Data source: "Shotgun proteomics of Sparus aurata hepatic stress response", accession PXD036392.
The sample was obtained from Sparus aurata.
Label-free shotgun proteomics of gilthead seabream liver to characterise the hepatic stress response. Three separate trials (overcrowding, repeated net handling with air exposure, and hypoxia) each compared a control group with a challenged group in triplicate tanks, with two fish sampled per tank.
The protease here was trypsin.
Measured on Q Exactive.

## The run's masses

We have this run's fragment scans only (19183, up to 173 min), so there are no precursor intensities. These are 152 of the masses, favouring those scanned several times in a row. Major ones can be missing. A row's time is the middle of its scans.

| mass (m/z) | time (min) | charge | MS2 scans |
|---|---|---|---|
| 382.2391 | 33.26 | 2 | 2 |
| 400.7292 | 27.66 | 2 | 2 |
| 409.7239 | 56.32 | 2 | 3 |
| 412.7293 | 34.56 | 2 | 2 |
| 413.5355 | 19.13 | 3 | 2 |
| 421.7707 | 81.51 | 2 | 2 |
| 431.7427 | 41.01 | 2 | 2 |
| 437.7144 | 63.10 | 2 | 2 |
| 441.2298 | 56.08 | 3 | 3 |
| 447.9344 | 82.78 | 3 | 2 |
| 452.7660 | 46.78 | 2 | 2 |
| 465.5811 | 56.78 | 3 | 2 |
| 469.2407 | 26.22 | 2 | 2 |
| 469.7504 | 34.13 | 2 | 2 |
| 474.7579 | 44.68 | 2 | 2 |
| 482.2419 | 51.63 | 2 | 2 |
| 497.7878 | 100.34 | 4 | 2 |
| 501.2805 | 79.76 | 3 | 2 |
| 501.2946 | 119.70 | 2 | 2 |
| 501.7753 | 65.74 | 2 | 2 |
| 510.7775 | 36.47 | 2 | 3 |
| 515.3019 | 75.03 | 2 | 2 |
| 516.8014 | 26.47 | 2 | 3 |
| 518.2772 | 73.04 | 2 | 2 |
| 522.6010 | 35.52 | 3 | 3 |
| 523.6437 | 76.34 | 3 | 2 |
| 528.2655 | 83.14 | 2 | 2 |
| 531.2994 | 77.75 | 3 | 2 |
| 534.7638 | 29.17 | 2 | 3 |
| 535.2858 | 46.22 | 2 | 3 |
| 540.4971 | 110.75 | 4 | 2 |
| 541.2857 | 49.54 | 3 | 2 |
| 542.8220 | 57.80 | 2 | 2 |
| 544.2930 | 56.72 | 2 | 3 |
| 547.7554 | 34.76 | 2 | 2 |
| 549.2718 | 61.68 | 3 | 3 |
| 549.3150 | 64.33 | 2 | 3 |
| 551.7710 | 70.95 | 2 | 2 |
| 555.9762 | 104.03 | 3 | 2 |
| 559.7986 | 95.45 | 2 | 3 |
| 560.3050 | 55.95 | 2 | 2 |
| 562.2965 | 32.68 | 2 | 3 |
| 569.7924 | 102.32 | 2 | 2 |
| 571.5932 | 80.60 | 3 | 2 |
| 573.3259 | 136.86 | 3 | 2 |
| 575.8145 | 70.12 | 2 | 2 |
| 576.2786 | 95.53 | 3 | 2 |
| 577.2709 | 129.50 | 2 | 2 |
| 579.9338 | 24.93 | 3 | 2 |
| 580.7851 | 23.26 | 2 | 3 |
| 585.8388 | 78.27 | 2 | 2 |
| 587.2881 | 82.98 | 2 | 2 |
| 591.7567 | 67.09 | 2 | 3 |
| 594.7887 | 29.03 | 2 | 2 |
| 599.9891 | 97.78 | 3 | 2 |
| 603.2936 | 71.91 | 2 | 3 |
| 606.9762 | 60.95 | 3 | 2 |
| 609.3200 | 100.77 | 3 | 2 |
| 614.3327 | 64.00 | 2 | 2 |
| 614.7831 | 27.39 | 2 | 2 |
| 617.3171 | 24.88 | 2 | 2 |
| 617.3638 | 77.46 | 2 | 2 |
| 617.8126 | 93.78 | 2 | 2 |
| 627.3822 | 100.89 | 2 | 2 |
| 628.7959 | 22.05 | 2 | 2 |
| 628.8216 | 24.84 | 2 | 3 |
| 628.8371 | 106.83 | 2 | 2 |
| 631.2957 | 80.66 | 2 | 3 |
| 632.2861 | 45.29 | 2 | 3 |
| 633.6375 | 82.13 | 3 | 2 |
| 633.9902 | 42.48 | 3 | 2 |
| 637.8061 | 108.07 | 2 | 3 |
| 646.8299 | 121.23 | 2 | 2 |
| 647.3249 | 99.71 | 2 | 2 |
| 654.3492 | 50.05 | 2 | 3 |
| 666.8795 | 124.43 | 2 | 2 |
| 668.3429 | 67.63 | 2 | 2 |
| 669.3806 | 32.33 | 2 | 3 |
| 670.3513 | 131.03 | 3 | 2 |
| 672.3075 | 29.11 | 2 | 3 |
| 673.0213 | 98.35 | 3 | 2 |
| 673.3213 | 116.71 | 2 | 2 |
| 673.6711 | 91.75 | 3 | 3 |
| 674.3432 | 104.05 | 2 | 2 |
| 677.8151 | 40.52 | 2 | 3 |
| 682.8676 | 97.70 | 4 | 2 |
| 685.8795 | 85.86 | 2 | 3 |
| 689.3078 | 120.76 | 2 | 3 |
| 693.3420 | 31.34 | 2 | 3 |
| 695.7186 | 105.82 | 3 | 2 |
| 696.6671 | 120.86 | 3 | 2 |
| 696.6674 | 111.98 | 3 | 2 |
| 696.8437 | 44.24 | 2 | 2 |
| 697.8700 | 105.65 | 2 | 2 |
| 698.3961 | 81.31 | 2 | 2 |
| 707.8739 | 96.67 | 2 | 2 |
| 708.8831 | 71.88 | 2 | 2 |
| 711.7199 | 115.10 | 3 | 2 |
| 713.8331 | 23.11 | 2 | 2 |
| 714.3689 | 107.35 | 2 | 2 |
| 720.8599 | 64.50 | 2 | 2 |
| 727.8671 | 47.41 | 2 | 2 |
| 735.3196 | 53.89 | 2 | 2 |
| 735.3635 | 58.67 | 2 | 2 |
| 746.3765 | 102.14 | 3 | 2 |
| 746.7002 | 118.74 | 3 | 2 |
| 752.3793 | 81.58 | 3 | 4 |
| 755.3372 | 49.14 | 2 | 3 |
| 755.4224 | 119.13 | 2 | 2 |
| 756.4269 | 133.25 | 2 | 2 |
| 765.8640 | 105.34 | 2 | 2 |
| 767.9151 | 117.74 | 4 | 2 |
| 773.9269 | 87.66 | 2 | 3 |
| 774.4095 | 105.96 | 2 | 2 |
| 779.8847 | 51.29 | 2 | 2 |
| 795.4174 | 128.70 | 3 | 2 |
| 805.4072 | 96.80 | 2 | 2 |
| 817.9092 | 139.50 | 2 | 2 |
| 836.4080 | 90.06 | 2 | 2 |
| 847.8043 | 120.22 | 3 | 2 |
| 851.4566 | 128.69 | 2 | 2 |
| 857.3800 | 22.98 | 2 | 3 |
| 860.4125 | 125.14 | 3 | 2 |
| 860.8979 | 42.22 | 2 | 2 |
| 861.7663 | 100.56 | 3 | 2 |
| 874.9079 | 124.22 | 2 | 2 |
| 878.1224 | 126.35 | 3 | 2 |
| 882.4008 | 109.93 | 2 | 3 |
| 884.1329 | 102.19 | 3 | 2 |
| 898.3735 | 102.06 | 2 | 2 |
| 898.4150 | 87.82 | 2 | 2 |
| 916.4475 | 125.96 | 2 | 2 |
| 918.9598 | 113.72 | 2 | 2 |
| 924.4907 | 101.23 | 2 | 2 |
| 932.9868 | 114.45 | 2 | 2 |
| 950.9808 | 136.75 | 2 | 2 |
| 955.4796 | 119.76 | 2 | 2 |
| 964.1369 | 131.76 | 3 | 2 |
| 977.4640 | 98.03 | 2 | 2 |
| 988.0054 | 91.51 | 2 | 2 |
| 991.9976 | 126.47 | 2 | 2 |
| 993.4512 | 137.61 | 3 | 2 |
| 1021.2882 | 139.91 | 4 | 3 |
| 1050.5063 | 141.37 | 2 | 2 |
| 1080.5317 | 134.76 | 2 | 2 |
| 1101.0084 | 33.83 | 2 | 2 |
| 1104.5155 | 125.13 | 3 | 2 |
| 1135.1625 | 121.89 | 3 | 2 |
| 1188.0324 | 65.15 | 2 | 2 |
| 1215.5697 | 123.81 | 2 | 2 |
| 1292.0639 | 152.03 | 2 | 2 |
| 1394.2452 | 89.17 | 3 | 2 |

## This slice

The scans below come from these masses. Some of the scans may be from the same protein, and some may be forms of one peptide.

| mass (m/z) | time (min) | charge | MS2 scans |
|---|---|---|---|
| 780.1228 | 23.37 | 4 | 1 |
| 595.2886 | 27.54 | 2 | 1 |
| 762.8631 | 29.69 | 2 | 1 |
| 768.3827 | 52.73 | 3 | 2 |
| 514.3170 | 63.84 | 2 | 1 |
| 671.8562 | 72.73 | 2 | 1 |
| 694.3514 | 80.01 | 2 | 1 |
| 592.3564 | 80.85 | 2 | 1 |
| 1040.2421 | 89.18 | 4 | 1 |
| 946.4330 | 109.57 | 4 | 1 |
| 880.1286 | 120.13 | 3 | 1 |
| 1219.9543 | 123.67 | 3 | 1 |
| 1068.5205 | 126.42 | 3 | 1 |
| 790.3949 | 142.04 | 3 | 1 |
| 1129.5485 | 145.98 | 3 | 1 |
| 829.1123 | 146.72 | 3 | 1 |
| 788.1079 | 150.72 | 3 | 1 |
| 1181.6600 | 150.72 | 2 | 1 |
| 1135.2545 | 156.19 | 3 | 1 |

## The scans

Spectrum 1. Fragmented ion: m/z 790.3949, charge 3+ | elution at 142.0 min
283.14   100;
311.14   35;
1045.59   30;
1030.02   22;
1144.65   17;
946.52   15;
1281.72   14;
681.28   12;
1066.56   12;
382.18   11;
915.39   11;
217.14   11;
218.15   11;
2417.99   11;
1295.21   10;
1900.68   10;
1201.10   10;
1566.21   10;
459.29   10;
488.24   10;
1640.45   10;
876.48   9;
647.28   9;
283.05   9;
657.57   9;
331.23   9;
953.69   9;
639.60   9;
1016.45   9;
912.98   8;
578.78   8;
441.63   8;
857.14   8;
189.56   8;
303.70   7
Candidates:
  FYAYDGEELHVVASSLEQLAK, almost certain, 99%
Protein: US22 family protein (LOC115579149, A0A671UJX4)
Labelled peaks:
283.14   100 a(2);
311.14   35 b(2);
1045.59   30 y(10);
1030.02   22 y(19)++;
1144.65   17 y(11);
946.52   15 y(9);
1281.72   14 y(12);
681.28   12 n/a;
1066.56   12 n/a;
382.18   11 b(3);
915.39   11 n/a;
217.14   11 n/a;
218.15   11 y(2);
2417.99   11 n/a;
1295.21   10 n/a;
1900.68   10 n/a;
1201.10   10 n/a;
1566.21   10 n/a;
459.29   10 y(4);
488.24   10 n/a;
1640.45   10 n/a;
876.48   9 n/a;
647.28   9 n/a;
283.05   9 n/a;
657.57   9 n/a;
331.23   9 y(3);
953.69   9 n/a;
639.60   9 n/a;
1016.45   9 n/a;
912.98   8 y(17)++;
578.78   8 n/a;
441.63   8 n/a;
857.14   8 n/a;
189.56   8 n/a;
303.70   7 n/a

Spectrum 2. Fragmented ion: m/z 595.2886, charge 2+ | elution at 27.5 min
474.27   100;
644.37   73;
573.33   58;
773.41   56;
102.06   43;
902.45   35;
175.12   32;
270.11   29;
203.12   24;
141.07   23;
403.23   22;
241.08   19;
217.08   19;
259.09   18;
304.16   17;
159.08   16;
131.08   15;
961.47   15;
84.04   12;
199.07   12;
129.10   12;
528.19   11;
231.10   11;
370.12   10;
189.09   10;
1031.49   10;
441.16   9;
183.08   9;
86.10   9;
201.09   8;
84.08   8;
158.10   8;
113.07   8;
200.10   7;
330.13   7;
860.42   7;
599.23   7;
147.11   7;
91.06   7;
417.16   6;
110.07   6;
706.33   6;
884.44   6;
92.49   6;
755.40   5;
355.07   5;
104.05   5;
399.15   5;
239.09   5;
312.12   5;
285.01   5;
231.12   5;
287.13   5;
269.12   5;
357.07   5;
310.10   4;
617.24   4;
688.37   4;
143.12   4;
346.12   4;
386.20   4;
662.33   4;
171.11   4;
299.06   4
Candidates:
  ASEEEAVAVER, almost certain, 99%
Protein: Na(+)/H(+) exchange regulatory cofactor NHE-RF (NHERF1, A0A671VYK4)
Labelled peaks:
474.27   100 y(4);
644.37   73 y(6);
573.33   58 y(5);
773.41   56 y(7);
102.06   43 E immonium;
902.45   35 y(8);
175.12   32 y(1);
270.11   29 b(3)-H2O;
203.12   24 n/a;
141.07   23 b(2)-H2O;
403.23   22 y(3);
241.08   19 internal-EE-H2O;
217.08   19 internal-SE;
259.09   18 internal-EE;
304.16   17 y(2);
159.08   16 b(2);
131.08   15 a(2);
961.47   15 n/a;
84.04   12 E-H2O immonium;
199.07   12 internal-SE-H2O;
129.10   12 n/a;
528.19   11 b(5)-H2O;
231.10   11 internal-EE-CO;
370.12   10 n/a;
189.09   10 internal-SE-CO;
1031.49   10 y(9);
441.16   9 n/a;
183.08   9 internal-EA-H2O;
86.10   9 n/a;
201.09   8 internal-EA;
84.08   8 n/a;
158.10   8 n/a;
113.07   8 n/a;
200.10   7 n/a;
330.13   7 internal-EEA;
860.42   7 n/a;
599.23   7 b(6)-H2O;
147.11   7 n/a;
91.06   7 n/a;
417.16   6 b(4);
110.07   6 n/a;
706.33   6 n/a;
884.44   6 y(8)-H2O;
92.49   6 n/a;
755.40   5 y(7)-H2O;
355.07   5 n/a;
104.05   5 n/a;
399.15   5 b(4)-H2O;
239.09   5 n/a;
312.12   5 internal-EEA-H2O;
285.01   5 n/a;
231.12   5 n/a;
287.13   5 y(2)-NH3;
269.12   5 n/a;
357.07   5 n/a;
310.10   4 n/a;
617.24   4 b(6);
688.37   4 n/a;
143.12   4 internal-AV-CO;
346.12   4 internal-SEE;
386.20   4 y(3)-NH3;
662.33   4 n/a;
171.11   4 internal-AV;
299.06   4 n/a

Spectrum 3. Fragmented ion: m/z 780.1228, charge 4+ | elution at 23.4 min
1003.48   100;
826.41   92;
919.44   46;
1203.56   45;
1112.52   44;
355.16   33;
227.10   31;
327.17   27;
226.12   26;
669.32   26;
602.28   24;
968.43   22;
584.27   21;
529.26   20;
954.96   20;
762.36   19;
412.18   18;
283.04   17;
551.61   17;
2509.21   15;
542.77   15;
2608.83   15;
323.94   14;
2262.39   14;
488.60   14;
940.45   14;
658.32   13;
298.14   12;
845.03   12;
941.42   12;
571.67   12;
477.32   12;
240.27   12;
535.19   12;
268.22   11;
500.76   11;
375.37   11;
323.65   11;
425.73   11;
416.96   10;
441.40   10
Candidates:
  PEANTAGKDEVPAGEPAGEPAEERRPEGEK, highly likely, 90%
Protein: Monocarboxylate transporter 10 (SLC16A10, A0A671U0U4)
Labelled peaks:
1003.48   100 y(19)++;
826.41   92 y(15)++;
919.44   46 y(17)++;
1203.56   45 n/a;
1112.52   44 b(11);
355.16   33 internal-PAGE;
227.10   31 b(2);
327.17   27 n/a;
226.12   26 internal-PAG;
669.32   26 b(14)++;
602.28   24 n/a;
968.43   22 n/a;
584.27   21 b(6);
529.26   20 n/a;
954.96   20 y(18)++;
762.36   19 n/a;
412.18   18 b(4);
283.04   17 n/a;
551.61   17 n/a;
2509.21   15 n/a;
542.77   15 n/a;
2608.83   15 n/a;
323.94   14 n/a;
2262.39   14 n/a;
488.60   14 n/a;
940.45   14 n/a;
658.32   13 n/a;
298.14   12 b(3);
845.03   12 n/a;
941.42   12 n/a;
571.67   12 n/a;
477.32   12 n/a;
240.27   12 n/a;
535.19   12 n/a;
268.22   11 n/a;
500.76   11 y(8)++;
375.37   11 n/a;
323.65   11 n/a;
425.73   11 n/a;
416.96   10 n/a;
441.40   10 n/a

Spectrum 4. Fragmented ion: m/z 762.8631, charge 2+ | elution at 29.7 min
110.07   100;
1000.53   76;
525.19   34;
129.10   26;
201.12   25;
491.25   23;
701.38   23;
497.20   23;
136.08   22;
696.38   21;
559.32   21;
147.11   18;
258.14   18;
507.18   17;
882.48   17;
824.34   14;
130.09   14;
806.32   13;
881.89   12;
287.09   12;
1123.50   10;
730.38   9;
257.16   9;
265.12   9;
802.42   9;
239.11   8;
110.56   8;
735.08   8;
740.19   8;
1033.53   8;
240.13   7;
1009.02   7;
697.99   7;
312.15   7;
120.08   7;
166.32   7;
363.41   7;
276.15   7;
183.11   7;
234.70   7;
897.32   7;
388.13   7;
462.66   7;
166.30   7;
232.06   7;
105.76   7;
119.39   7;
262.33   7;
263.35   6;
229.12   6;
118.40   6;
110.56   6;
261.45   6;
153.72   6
Candidates:
  [Formyl]-EETHPTTPISEQK, highly likely, 85%
  other, less likely, 15%
Protein: DNA-(apurinic or apyrimidinic site) lyase (rps3, A0A671UC86)
Labelled peaks:
110.07   100 H immonium;
1000.53   76 y(9);
525.19   34 b(4);
129.10   26 y(1)-H2O;
201.12   25 internal-IS;
491.25   23 y(4);
701.38   23 y(6);
497.20   23 a(4);
136.08   22 n/a;
696.38   21 n/a;
559.32   21 n/a;
147.11   18 y(1);
258.14   18 y(2)-NH3;
507.18   17 b(4)-H2O;
882.48   17 n/a;
824.34   14 b(7);
130.09   14 y(1)-NH3;
806.32   13 n/a;
881.89   12 n/a;
287.09   12 b(2);
1123.50   10 n/a;
730.38   9 n/a;
257.16   9 y(2)-H2O;
265.12   9 n/a;
802.42   9 y(7);
239.11   8 internal-TH;
110.56   8 n/a;
735.08   8 n/a;
740.19   8 n/a;
1033.53   8 n/a;
240.13   7 n/a;
1009.02   7 n/a;
697.99   7 n/a;
312.15   7 n/a;
120.08   7 n/a;
166.32   7 n/a;
363.41   7 n/a;
276.15   7 n/a;
183.11   7 internal-IS-H2O;
234.70   7 n/a;
897.32   7 n/a;
388.13   7 b(3);
462.66   7 n/a;
166.30   7 n/a;
232.06   7 n/a;
105.76   7 n/a;
119.39   7 n/a;
262.33   7 n/a;
263.35   6 n/a;
229.12   6 n/a;
118.40   6 n/a;
110.56   6 n/a;
261.45   6 n/a;
153.72   6 n/a

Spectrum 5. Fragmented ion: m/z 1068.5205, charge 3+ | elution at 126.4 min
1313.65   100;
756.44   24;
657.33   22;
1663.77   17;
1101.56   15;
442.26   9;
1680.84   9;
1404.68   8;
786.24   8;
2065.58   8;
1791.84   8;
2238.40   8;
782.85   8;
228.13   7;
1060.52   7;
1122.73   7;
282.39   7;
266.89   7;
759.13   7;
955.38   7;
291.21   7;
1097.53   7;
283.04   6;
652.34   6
Candidates:
  NLPASAQEFLTHDGYFVPDSSGNPVGSAVAR, about even, 60%
  other, about even, 40%
Protein: Flavin reductase (NADPH)-like (LOC115582435, A0A671UB46), if the peptide is right
Labelled peaks:
1313.65   100 y(14);
756.44   24 y(8);
657.33   22 y(14)++;
1663.77   17 n/a;
1101.56   15 y(12);
442.26   9 n/a;
1680.84   9 n/a;
1404.68   8 y(27)++;
786.24   8 n/a;
2065.58   8 n/a;
1791.84   8 b(16);
2238.40   8 n/a;
782.85   8 n/a;
228.13   7 b(2);
1060.52   7 n/a;
1122.73   7 n/a;
282.39   7 n/a;
266.89   7 n/a;
759.13   7 n/a;
955.38   7 n/a;
291.21   7 n/a;
1097.53   7 n/a;
283.04   6 n/a;
652.34   6 n/a

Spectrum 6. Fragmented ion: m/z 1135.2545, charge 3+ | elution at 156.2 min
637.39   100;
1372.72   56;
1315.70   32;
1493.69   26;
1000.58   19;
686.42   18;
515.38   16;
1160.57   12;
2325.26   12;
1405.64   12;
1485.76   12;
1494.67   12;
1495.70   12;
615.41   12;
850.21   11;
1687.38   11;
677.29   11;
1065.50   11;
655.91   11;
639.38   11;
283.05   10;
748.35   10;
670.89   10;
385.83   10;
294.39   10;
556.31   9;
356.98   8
Candidates:
  AAGFDVDLEFLDEALIALQGPSMSQVLQQGLK, about even, 60%
  other, about even, 40%
Protein: Aminomethyltransferase (AMT, A0A671YXI7), if the peptide is right
Labelled peaks:
637.39   100 n/a;
1372.72   56 y(13);
1315.70   32 y(12);
1493.69   26 b(14);
1000.58   19 y(9);
686.42   18 y(6);
515.38   16 n/a;
1160.57   12 b(11)-H2O;
2325.26   12 n/a;
1405.64   12 n/a;
1485.76   12 n/a;
1494.67   12 n/a;
1495.70   12 n/a;
615.41   12 n/a;
850.21   11 n/a;
1687.38   11 n/a;
677.29   11 n/a;
1065.50   11 b(10);
655.91   11 n/a;
639.38   11 n/a;
283.05   10 n/a;
748.35   10 n/a;
670.89   10 n/a;
385.83   10 n/a;
294.39   10 n/a;
556.31   9 y(5)-NH3;
356.98   8 n/a

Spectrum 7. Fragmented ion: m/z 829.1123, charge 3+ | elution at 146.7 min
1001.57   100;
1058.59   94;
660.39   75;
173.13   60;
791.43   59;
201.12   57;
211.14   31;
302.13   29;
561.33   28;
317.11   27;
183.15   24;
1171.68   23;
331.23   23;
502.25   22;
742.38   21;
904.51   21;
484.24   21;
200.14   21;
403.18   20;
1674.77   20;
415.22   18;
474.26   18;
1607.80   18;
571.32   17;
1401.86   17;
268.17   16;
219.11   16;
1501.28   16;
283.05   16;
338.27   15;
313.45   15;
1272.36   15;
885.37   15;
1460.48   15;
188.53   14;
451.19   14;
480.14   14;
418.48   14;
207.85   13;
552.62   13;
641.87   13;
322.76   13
Candidates:
  SISDVVNIGIGGSDLGPLMVTEALK, highly likely, 90%
Protein: Glucose-6-phosphate isomerase (GPI, A0A671TGH4)
Labelled peaks:
1001.57   100 y(9);
1058.59   94 y(10);
660.39   75 y(6);
173.13   60 a(2);
791.43   59 y(7);
201.12   57 b(2);
211.14   31 internal-PL;
302.13   29 internal-SDV;
561.33   28 y(5);
317.11   27 internal-GGSD;
183.15   24 internal-PL-CO;
1171.68   23 y(11);
331.23   23 y(3);
502.25   22 b(5);
742.38   21 n/a;
904.51   21 y(8);
484.24   21 b(5)-H2O;
200.14   21 n/a;
403.18   20 b(4);
1674.77   20 n/a;
415.22   18 internal-ISDV;
474.26   18 a(5);
1607.80   18 n/a;
571.32   17 n/a;
1401.86   17 n/a;
268.17   16 internal-LGP;
219.11   16 n/a;
1501.28   16 n/a;
283.05   16 n/a;
338.27   15 n/a;
313.45   15 n/a;
1272.36   15 n/a;
885.37   15 n/a;
1460.48   15 n/a;
188.53   14 n/a;
451.19   14 n/a;
480.14   14 n/a;
418.48   14 n/a;
207.85   13 n/a;
552.62   13 n/a;
641.87   13 n/a;
322.76   13 n/a

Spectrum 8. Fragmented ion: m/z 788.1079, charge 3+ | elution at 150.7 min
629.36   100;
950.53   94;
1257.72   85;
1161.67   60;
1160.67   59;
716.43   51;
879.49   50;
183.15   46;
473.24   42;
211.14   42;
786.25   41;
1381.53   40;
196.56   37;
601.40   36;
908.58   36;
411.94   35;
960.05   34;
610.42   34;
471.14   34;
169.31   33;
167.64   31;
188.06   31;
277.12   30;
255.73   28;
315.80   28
Candidates:
  FETLIVGLMTPPLAYDVTLLR, highly likely, 90%
Protein: Annexin (ANXA5, A0A671YXJ0)
Labelled peaks:
629.36   100 y(11)++;
950.53   94 y(8);
1257.72   85 y(11);
1161.67   60 y(10) 13C;
1160.67   59 y(10);
716.43   51 y(6);
879.49   50 y(7);
183.15   46 internal-PL-CO;
473.24   42 b(4)-H2O;
211.14   42 internal-PL;
786.25   41 n/a;
1381.53   40 n/a;
196.56   37 n/a;
601.40   36 y(5);
908.58   36 n/a;
411.94   35 n/a;
960.05   34 n/a;
610.42   34 n/a;
471.14   34 n/a;
169.31   33 n/a;
167.64   31 n/a;
188.06   31 n/a;
277.12   30 b(2);
255.73   28 n/a;
315.80   28 n/a

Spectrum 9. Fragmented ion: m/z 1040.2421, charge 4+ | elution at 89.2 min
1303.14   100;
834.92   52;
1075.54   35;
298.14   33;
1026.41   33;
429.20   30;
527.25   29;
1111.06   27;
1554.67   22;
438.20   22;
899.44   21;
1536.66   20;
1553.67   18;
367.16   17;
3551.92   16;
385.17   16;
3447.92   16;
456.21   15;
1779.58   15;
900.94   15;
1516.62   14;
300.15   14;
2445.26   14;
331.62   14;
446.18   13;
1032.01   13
Candidates:
  ADLEPQEDNNAQEVPAESAAPALEPQLAERPEESAATNR, about even, 60%
  other, about even, 40%
Protein: WD repeat-containing protein 44 (WDR44, A0A671YKR7), if the peptide is right
Labelled peaks:
1303.14   100 y(25)++;
834.92   52 y(15)++;
1075.54   35 y(20)++;
298.14   33 internal-PAE;
1026.41   33 n/a;
429.20   30 b(4);
527.25   29 internal-PAESAA;
1111.06   27 y(21)++;
1554.67   22 b(14) 13C;
438.20   22 n/a;
899.44   21 y(16)++;
1536.66   20 n/a;
1553.67   18 b(14);
367.16   17 n/a;
3551.92   16 n/a;
385.17   16 internal-PAES;
3447.92   16 n/a;
456.21   15 internal-PAESA;
1779.58   15 n/a;
900.94   15 n/a;
1516.62   14 n/a;
300.15   14 b(3);
2445.26   14 n/a;
331.62   14 n/a;
446.18   13 n/a;
1032.01   13 n/a

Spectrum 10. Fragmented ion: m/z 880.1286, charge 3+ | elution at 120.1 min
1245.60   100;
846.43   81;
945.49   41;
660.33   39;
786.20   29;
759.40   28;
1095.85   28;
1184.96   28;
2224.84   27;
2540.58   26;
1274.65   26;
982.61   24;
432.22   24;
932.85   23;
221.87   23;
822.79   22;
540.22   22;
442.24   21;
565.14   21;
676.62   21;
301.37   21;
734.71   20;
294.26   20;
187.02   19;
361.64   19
Candidates:
  AVENINSTIAPALVGQDVSVVEQER, highly likely, 90%
Protein: phosphopyruvate hydratase (eno1b, A0A671XLL4)
Labelled peaks:
1245.60   100 y(11);
846.43   81 y(7);
945.49   41 y(8);
660.33   39 y(5);
786.20   29 n/a;
759.40   28 y(6);
1095.85   28 n/a;
1184.96   28 n/a;
2224.84   27 n/a;
2540.58   26 n/a;
1274.65   26 n/a;
982.61   24 n/a;
432.22   24 y(3);
932.85   23 n/a;
221.87   23 n/a;
822.79   22 n/a;
540.22   22 n/a;
442.24   21 n/a;
565.14   21 n/a;
676.62   21 n/a;
301.37   21 n/a;
734.71   20 n/a;
294.26   20 n/a;
187.02   19 n/a;
361.64   19 n/a

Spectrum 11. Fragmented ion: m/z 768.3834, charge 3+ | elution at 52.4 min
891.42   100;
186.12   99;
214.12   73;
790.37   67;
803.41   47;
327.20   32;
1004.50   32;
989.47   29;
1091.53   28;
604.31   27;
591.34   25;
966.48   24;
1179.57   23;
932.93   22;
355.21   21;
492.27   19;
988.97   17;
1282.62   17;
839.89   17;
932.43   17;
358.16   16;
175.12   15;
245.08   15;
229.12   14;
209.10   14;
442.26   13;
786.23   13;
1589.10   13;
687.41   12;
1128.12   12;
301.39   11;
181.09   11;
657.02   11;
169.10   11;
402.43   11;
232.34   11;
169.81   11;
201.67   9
Candidates:
  NVIIWGNHSSTQYPDVHHAK, highly likely, 90%
Protein: Malate dehydrogenase (MDH1, A0A671TE49)
Labelled peaks:
891.42   100 n/a;
186.12   99 a(2);
214.12   73 b(2);
790.37   67 n/a;
803.41   47 y(7);
327.20   32 b(3);
1004.50   32 b(9)-NH3;
989.47   29 y(17)++ 13C;
1091.53   28 b(10)-NH3;
604.31   27 n/a;
591.34   25 y(5);
966.48   24 y(8);
1179.57   23 n/a;
932.93   22 y(16)++ 13C;
355.21   21 y(3);
492.27   19 y(4);
988.97   17 y(17)++;
1282.62   17 y(11);
839.89   17 n/a;
932.43   17 y(16)++;
358.16   16 n/a;
175.12   15 n/a;
245.08   15 n/a;
229.12   14 n/a;
209.10   14 internal-HA;
442.26   13 n/a;
786.23   13 n/a;
1589.10   13 n/a;
687.41   12 n/a;
1128.12   12 n/a;
301.39   11 n/a;
181.09   11 n/a;
657.02   11 n/a;
169.10   11 n/a;
402.43   11 n/a;
232.34   11 n/a;
169.81   11 n/a;
201.67   9 n/a

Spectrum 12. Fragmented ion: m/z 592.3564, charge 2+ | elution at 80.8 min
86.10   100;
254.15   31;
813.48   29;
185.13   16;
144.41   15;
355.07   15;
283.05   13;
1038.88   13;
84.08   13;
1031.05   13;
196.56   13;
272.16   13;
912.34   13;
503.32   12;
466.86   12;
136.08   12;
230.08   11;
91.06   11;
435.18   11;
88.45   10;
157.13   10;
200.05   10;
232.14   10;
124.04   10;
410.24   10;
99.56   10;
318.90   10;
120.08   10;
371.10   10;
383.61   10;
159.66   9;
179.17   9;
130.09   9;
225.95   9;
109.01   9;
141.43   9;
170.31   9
Candidates:
  LASVPNVVGSLK, highly likely, 90%
Protein: Leucine rich repeat containing 47 (LRRC47, A0A671U3E4)
Labelled peaks:
86.10   100 L/I immonium;
254.15   31 b(3)-H2O;
813.48   29 y(8);
185.13   16 b(2);
144.41   15 n/a;
355.07   15 n/a;
283.05   13 n/a;
1038.88   13 n/a;
84.08   13 K-NH3 immonium;
1031.05   13 n/a;
196.56   13 n/a;
272.16   13 b(3);
912.34   13 n/a;
503.32   12 y(5);
466.86   12 n/a;
136.08   12 n/a;
230.08   11 n/a;
91.06   11 n/a;
435.18   11 n/a;
88.45   10 n/a;
157.13   10 a(2);
200.05   10 n/a;
232.14   10 n/a;
124.04   10 n/a;
410.24   10 internal-VPNV;
99.56   10 n/a;
318.90   10 n/a;
120.08   10 n/a;
371.10   10 n/a;
383.61   10 n/a;
159.66   9 n/a;
179.17   9 n/a;
130.09   9 y(1)-NH3;
225.95   9 n/a;
109.01   9 n/a;
141.43   9 n/a;
170.31   9 n/a

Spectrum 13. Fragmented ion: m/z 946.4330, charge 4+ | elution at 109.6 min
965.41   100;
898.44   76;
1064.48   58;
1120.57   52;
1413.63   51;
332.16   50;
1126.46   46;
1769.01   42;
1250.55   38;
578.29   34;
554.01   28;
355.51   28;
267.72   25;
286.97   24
Candidates:
  IPAYFVTVNDPSVKPGEDMDGHYWVSGSTEEEAR, about even, 60%
  other, about even, 40%
Protein: Valine--tRNA ligase (VARS1, A0A671YKS2), if the peptide is right
Labelled peaks:
965.41   100 y(9);
898.44   76 n/a;
1064.48   58 y(10);
1120.57   52 b(10);
1413.63   51 y(12);
332.16   50 internal-PAY;
1126.46   46 y(20)++;
1769.01   42 n/a;
1250.55   38 y(11);
578.29   34 internal-PAYFV;
554.01   28 n/a;
355.51   28 n/a;
267.72   25 n/a;
286.97   24 n/a

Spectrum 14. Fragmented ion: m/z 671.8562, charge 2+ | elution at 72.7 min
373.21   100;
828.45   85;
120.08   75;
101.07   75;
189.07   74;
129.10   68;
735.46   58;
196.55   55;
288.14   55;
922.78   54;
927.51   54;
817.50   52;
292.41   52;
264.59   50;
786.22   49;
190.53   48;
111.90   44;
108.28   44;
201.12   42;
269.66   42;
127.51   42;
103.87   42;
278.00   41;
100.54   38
Candidates:
  MGVQVIINDPEK, highly likely, 90%
Protein: T-complex protein 1 subunit alpha (TCP1, A0A671UZ95)
Labelled peaks:
373.21   100 y(3);
828.45   85 y(7);
120.08   75 n/a;
101.07   75 Q immonium;
189.07   74 b(2);
129.10   68 y(1)-H2O;
735.46   58 n/a;
196.55   55 n/a;
288.14   55 b(3);
922.78   54 n/a;
927.51   54 y(8);
817.50   52 n/a;
292.41   52 n/a;
264.59   50 n/a;
786.22   49 n/a;
190.53   48 n/a;
111.90   44 n/a;
108.28   44 n/a;
201.12   42 n/a;
269.66   42 n/a;
127.51   42 n/a;
103.87   42 n/a;
278.00   41 n/a;
100.54   38 n/a

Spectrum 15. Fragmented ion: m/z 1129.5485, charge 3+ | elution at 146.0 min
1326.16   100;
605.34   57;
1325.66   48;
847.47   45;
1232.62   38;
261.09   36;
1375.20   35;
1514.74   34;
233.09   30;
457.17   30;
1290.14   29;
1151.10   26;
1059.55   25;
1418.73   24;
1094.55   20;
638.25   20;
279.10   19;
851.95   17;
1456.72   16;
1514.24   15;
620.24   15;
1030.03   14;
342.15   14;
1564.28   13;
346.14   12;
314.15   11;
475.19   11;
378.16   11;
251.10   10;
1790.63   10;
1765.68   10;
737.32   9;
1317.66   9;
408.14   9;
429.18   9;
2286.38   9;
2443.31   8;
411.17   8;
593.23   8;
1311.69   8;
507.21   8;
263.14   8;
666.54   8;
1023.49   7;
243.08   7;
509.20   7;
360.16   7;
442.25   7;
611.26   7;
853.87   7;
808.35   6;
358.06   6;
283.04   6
Candidates:
  EMVDYVADYLENIEQRPVYPDLEPGYLR, almost certain, 99%
Protein: Aromatic-L-amino-acid decarboxylase (DDC, A0A671XEJ5)
Labelled peaks:
1326.16   100 y(22)++ 13C;
605.34   57 y(5);
1325.66   48 y(22)++;
847.47   45 y(7);
1232.62   38 y(20)++;
261.09   36 b(2);
1375.20   35 y(23)++;
1514.74   34 y(25)++ 13C;
233.09   30 a(2);
457.17   30 b(4)-H2O;
1290.14   29 y(21)++;
1151.10   26 y(19)++;
1059.55   25 y(9);
1418.73   24 y(12);
1094.55   20 y(18)++;
638.25   20 b(5);
279.10   19 internal-DY;
851.95   17 y(14)++;
1456.72   16 y(24)++;
1514.24   15 y(25)++;
620.24   15 b(5)-H2O;
1030.03   14 y(17)++;
342.15   14 b(3)-H2O;
1564.28   13 n/a;
346.14   12 internal-MVD;
314.15   11 n/a;
475.19   11 b(4);
378.16   11 internal-VDY;
251.10   10 internal-DY-CO;
1790.63   10 n/a;
1765.68   10 n/a;
737.32   9 b(6);
1317.66   9 n/a;
408.14   9 n/a;
429.18   9 n/a;
2286.38   9 n/a;
2443.31   8 n/a;
411.17   8 n/a;
593.23   8 n/a;
1311.69   8 n/a;
507.21   8 n/a;
263.14   8 internal-YV;
666.54   8 n/a;
1023.49   7 n/a;
243.08   7 b(2)-H2O;
509.20   7 internal-MVDY;
360.16   7 b(3);
442.25   7 n/a;
611.26   7 n/a;
853.87   7 n/a;
808.35   6 b(7);
358.06   6 n/a;
283.04   6 n/a

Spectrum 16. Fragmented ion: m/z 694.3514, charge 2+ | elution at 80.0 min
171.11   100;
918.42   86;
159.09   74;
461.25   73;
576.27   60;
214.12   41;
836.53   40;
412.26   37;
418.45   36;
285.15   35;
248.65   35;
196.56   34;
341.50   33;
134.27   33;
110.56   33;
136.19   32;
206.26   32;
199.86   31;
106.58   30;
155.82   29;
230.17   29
Candidates:
  VALWNEVDGQTR, highly likely, 90%
Protein: WD repeat-containing protein 44 (WDR44, A0A671YKR7)
Labelled peaks:
171.11   100 b(2);
918.42   86 y(8);
159.09   74 W immonium;
461.25   73 y(4);
576.27   60 y(5);
214.12   41 n/a;
836.53   40 n/a;
412.26   37 n/a;
418.45   36 n/a;
285.15   35 n/a;
248.65   35 n/a;
196.56   34 n/a;
341.50   33 n/a;
134.27   33 n/a;
110.56   33 n/a;
136.19   32 n/a;
206.26   32 n/a;
199.86   31 n/a;
106.58   30 n/a;
155.82   29 n/a;
230.17   29 n/a

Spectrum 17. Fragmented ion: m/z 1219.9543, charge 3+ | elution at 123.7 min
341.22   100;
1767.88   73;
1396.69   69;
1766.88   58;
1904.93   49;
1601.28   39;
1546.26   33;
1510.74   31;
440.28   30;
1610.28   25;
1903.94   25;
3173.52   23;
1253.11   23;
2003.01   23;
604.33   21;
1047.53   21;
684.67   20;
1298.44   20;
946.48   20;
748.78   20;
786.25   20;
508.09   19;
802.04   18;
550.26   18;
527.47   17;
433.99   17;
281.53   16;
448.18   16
Candidates:
  LQVVQADISTVESDAVVHPTSSALYTGGEVGSALEK, about even, 60%
  other, about even, 40%
Protein: MacroH2A.1 histone (MACROH2A1, A0A671Y4B6), if the peptide is right
Labelled peaks:
341.22   100 b(3);
1767.88   73 y(18) 13C;
1396.69   69 n/a;
1766.88   58 y(18);
1904.93   49 y(19) 13C;
1601.28   39 y(32)-NH3++;
1546.26   33 n/a;
1510.74   31 n/a;
440.28   30 b(4);
1610.28   25 n/a;
1903.94   25 y(19);
3173.52   23 n/a;
1253.11   23 n/a;
2003.01   23 y(20);
604.33   21 y(6);
1047.53   21 y(11);
684.67   20 n/a;
1298.44   20 n/a;
946.48   20 y(10);
748.78   20 n/a;
786.25   20 n/a;
508.09   19 n/a;
802.04   18 n/a;
550.26   18 n/a;
527.47   17 n/a;
433.99   17 n/a;
281.53   16 n/a;
448.18   16 n/a

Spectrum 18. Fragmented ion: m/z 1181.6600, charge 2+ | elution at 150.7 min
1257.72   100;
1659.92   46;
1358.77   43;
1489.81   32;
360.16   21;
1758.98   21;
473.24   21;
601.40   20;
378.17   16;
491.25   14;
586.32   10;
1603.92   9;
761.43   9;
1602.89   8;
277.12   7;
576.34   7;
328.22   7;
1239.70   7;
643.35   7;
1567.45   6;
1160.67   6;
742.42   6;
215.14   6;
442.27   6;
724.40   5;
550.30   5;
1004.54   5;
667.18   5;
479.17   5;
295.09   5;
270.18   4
Same neutral mass as scan 8, at another charge and at about the same time. Recurring here: scan 8's b(2), y(5), y(10) and y(11).
Candidates:
  FETLIVGLMTPPLAYDVTLLR, almost certain, 99%
Protein: Annexin (ANXA5, A0A671YXJ0)
Labelled peaks:
1257.72   100 y(11);
1659.92   46 y(15);
1358.77   43 y(12);
1489.81   32 y(13);
360.16   21 b(3)-H2O;
1758.98   21 y(16);
473.24   21 b(4)-H2O;
601.40   20 y(5);
378.17   16 b(3);
491.25   14 b(4);
586.32   10 b(5)-H2O;
1603.92   9 n/a;
761.43   9 n/a;
1602.89   8 y(14);
277.12   7 b(2);
576.34   7 n/a;
328.22   7 internal-TLI;
1239.70   7 y(11)-H2O;
643.35   7 n/a;
1567.45   6 n/a;
1160.67   6 y(10);
742.42   6 b(7)-H2O;
215.14   6 internal-TL;
442.27   6 n/a;
724.40   5 n/a;
550.30   5 n/a;
1004.54   5 b(9);
667.18   5 n/a;
479.17   5 n/a;
295.09   5 n/a;
270.18   4 internal-IVG

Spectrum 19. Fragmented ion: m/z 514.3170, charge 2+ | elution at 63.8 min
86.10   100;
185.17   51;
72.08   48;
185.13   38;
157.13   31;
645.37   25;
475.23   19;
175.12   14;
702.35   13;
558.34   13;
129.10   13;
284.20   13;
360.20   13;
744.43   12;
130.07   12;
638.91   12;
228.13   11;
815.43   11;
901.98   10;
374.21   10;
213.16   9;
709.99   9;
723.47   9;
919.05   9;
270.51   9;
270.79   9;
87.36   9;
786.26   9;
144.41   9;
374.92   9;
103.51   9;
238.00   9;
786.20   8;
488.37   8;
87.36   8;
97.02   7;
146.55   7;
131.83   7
Candidates:
  ALVVSALAQR, almost certain, 99%
Protein: Mitochondrial amidoxime reducing component 1 (marc1, A0A671WUN7)
Labelled peaks:
86.10   100 L/I immonium;
185.17   51 n/a;
72.08   48 V immonium;
185.13   38 b(2);
157.13   31 a(2);
645.37   25 y(6);
475.23   19 n/a;
175.12   14 y(1);
702.35   13 n/a;
558.34   13 y(5);
129.10   13 n/a;
284.20   13 b(3);
360.20   13 n/a;
744.43   12 y(7);
130.07   12 n/a;
638.91   12 n/a;
228.13   11 n/a;
815.43   11 n/a;
901.98   10 n/a;
374.21   10 y(3);
213.16   9 n/a;
709.99   9 n/a;
723.47   9 n/a;
919.05   9 n/a;
270.51   9 n/a;
270.79   9 n/a;
87.36   9 n/a;
786.26   9 n/a;
144.41   9 n/a;
374.92   9 n/a;
103.51   9 n/a;
238.00   9 n/a;
786.20   8 n/a;
488.37   8 n/a;
87.36   8 n/a;
97.02   7 n/a;
146.55   7 n/a;
131.83   7 n/a
Likely also present: LVLNIDNAR [z=2] - 213.16 = b(2), 360.20 = y(3), 475.23 = y(4), 702.35 = y(6), 815.43 = y(7)

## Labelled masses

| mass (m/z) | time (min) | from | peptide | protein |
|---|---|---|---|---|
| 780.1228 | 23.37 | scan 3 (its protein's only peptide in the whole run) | PEANTAGKDEVPAGEPAGEPAEERRPEGEK | SLC16A10 (rests on one peptide) |
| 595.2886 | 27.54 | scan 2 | ASEEEAVAVER | NHERF1 |
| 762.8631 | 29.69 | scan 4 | [Formyl]-EETHPTTPISEQK | rps3 |
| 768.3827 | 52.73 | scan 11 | NVIIWGNHSSTQYPDVHHAK | MDH1 |
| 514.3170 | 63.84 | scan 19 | ALVVSALAQR | marc1 |
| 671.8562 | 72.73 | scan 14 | MGVQVIINDPEK | TCP1 |
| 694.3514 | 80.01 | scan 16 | VALWNEVDGQTR | WDR44 |
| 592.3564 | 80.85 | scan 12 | LASVPNVVGSLK | LRRC47 |
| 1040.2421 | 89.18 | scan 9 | ADLEPQEDNNAQEVPAESAAPALEPQLAERPEESAATNR (uncertain) | WDR44, if the peptide is right |
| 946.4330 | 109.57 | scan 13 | IPAYFVTVNDPSVKPGEDMDGHYWVSGSTEEEAR (uncertain) | VARS1, if the peptide is right |
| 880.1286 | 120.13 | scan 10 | AVENINSTIAPALVGQDVSVVEQER | eno1b |
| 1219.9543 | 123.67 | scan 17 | LQVVQADISTVESDAVVHPTSSALYTGGEVGSALEK (uncertain) | MACROH2A1, if the peptide is right |
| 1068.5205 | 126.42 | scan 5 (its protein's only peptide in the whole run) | NLPASAQEFLTHDGYFVPDSSGNPVGSAVAR (uncertain) | Flavin reductase (NADPH)-like (A0A671UB46), if the peptide is right (rests on one peptide) |
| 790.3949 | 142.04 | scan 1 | FYAYDGEELHVVASSLEQLAK | US22 family protein (A0A671UJX4) |
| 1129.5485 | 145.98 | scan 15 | EMVDYVADYLENIEQRPVYPDLEPGYLR | DDC |
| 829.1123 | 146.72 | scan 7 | SISDVVNIGIGGSDLGPLMVTEALK | GPI |
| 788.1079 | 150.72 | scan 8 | FETLIVGLMTPPLAYDVTLLR | ANXA5 |
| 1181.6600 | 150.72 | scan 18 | FETLIVGLMTPPLAYDVTLLR | ANXA5 |
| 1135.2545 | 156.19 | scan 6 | AAGFDVDLEFLDEALIALQGPSMSQVLQQGLK (uncertain) | AMT, if the peptide is right |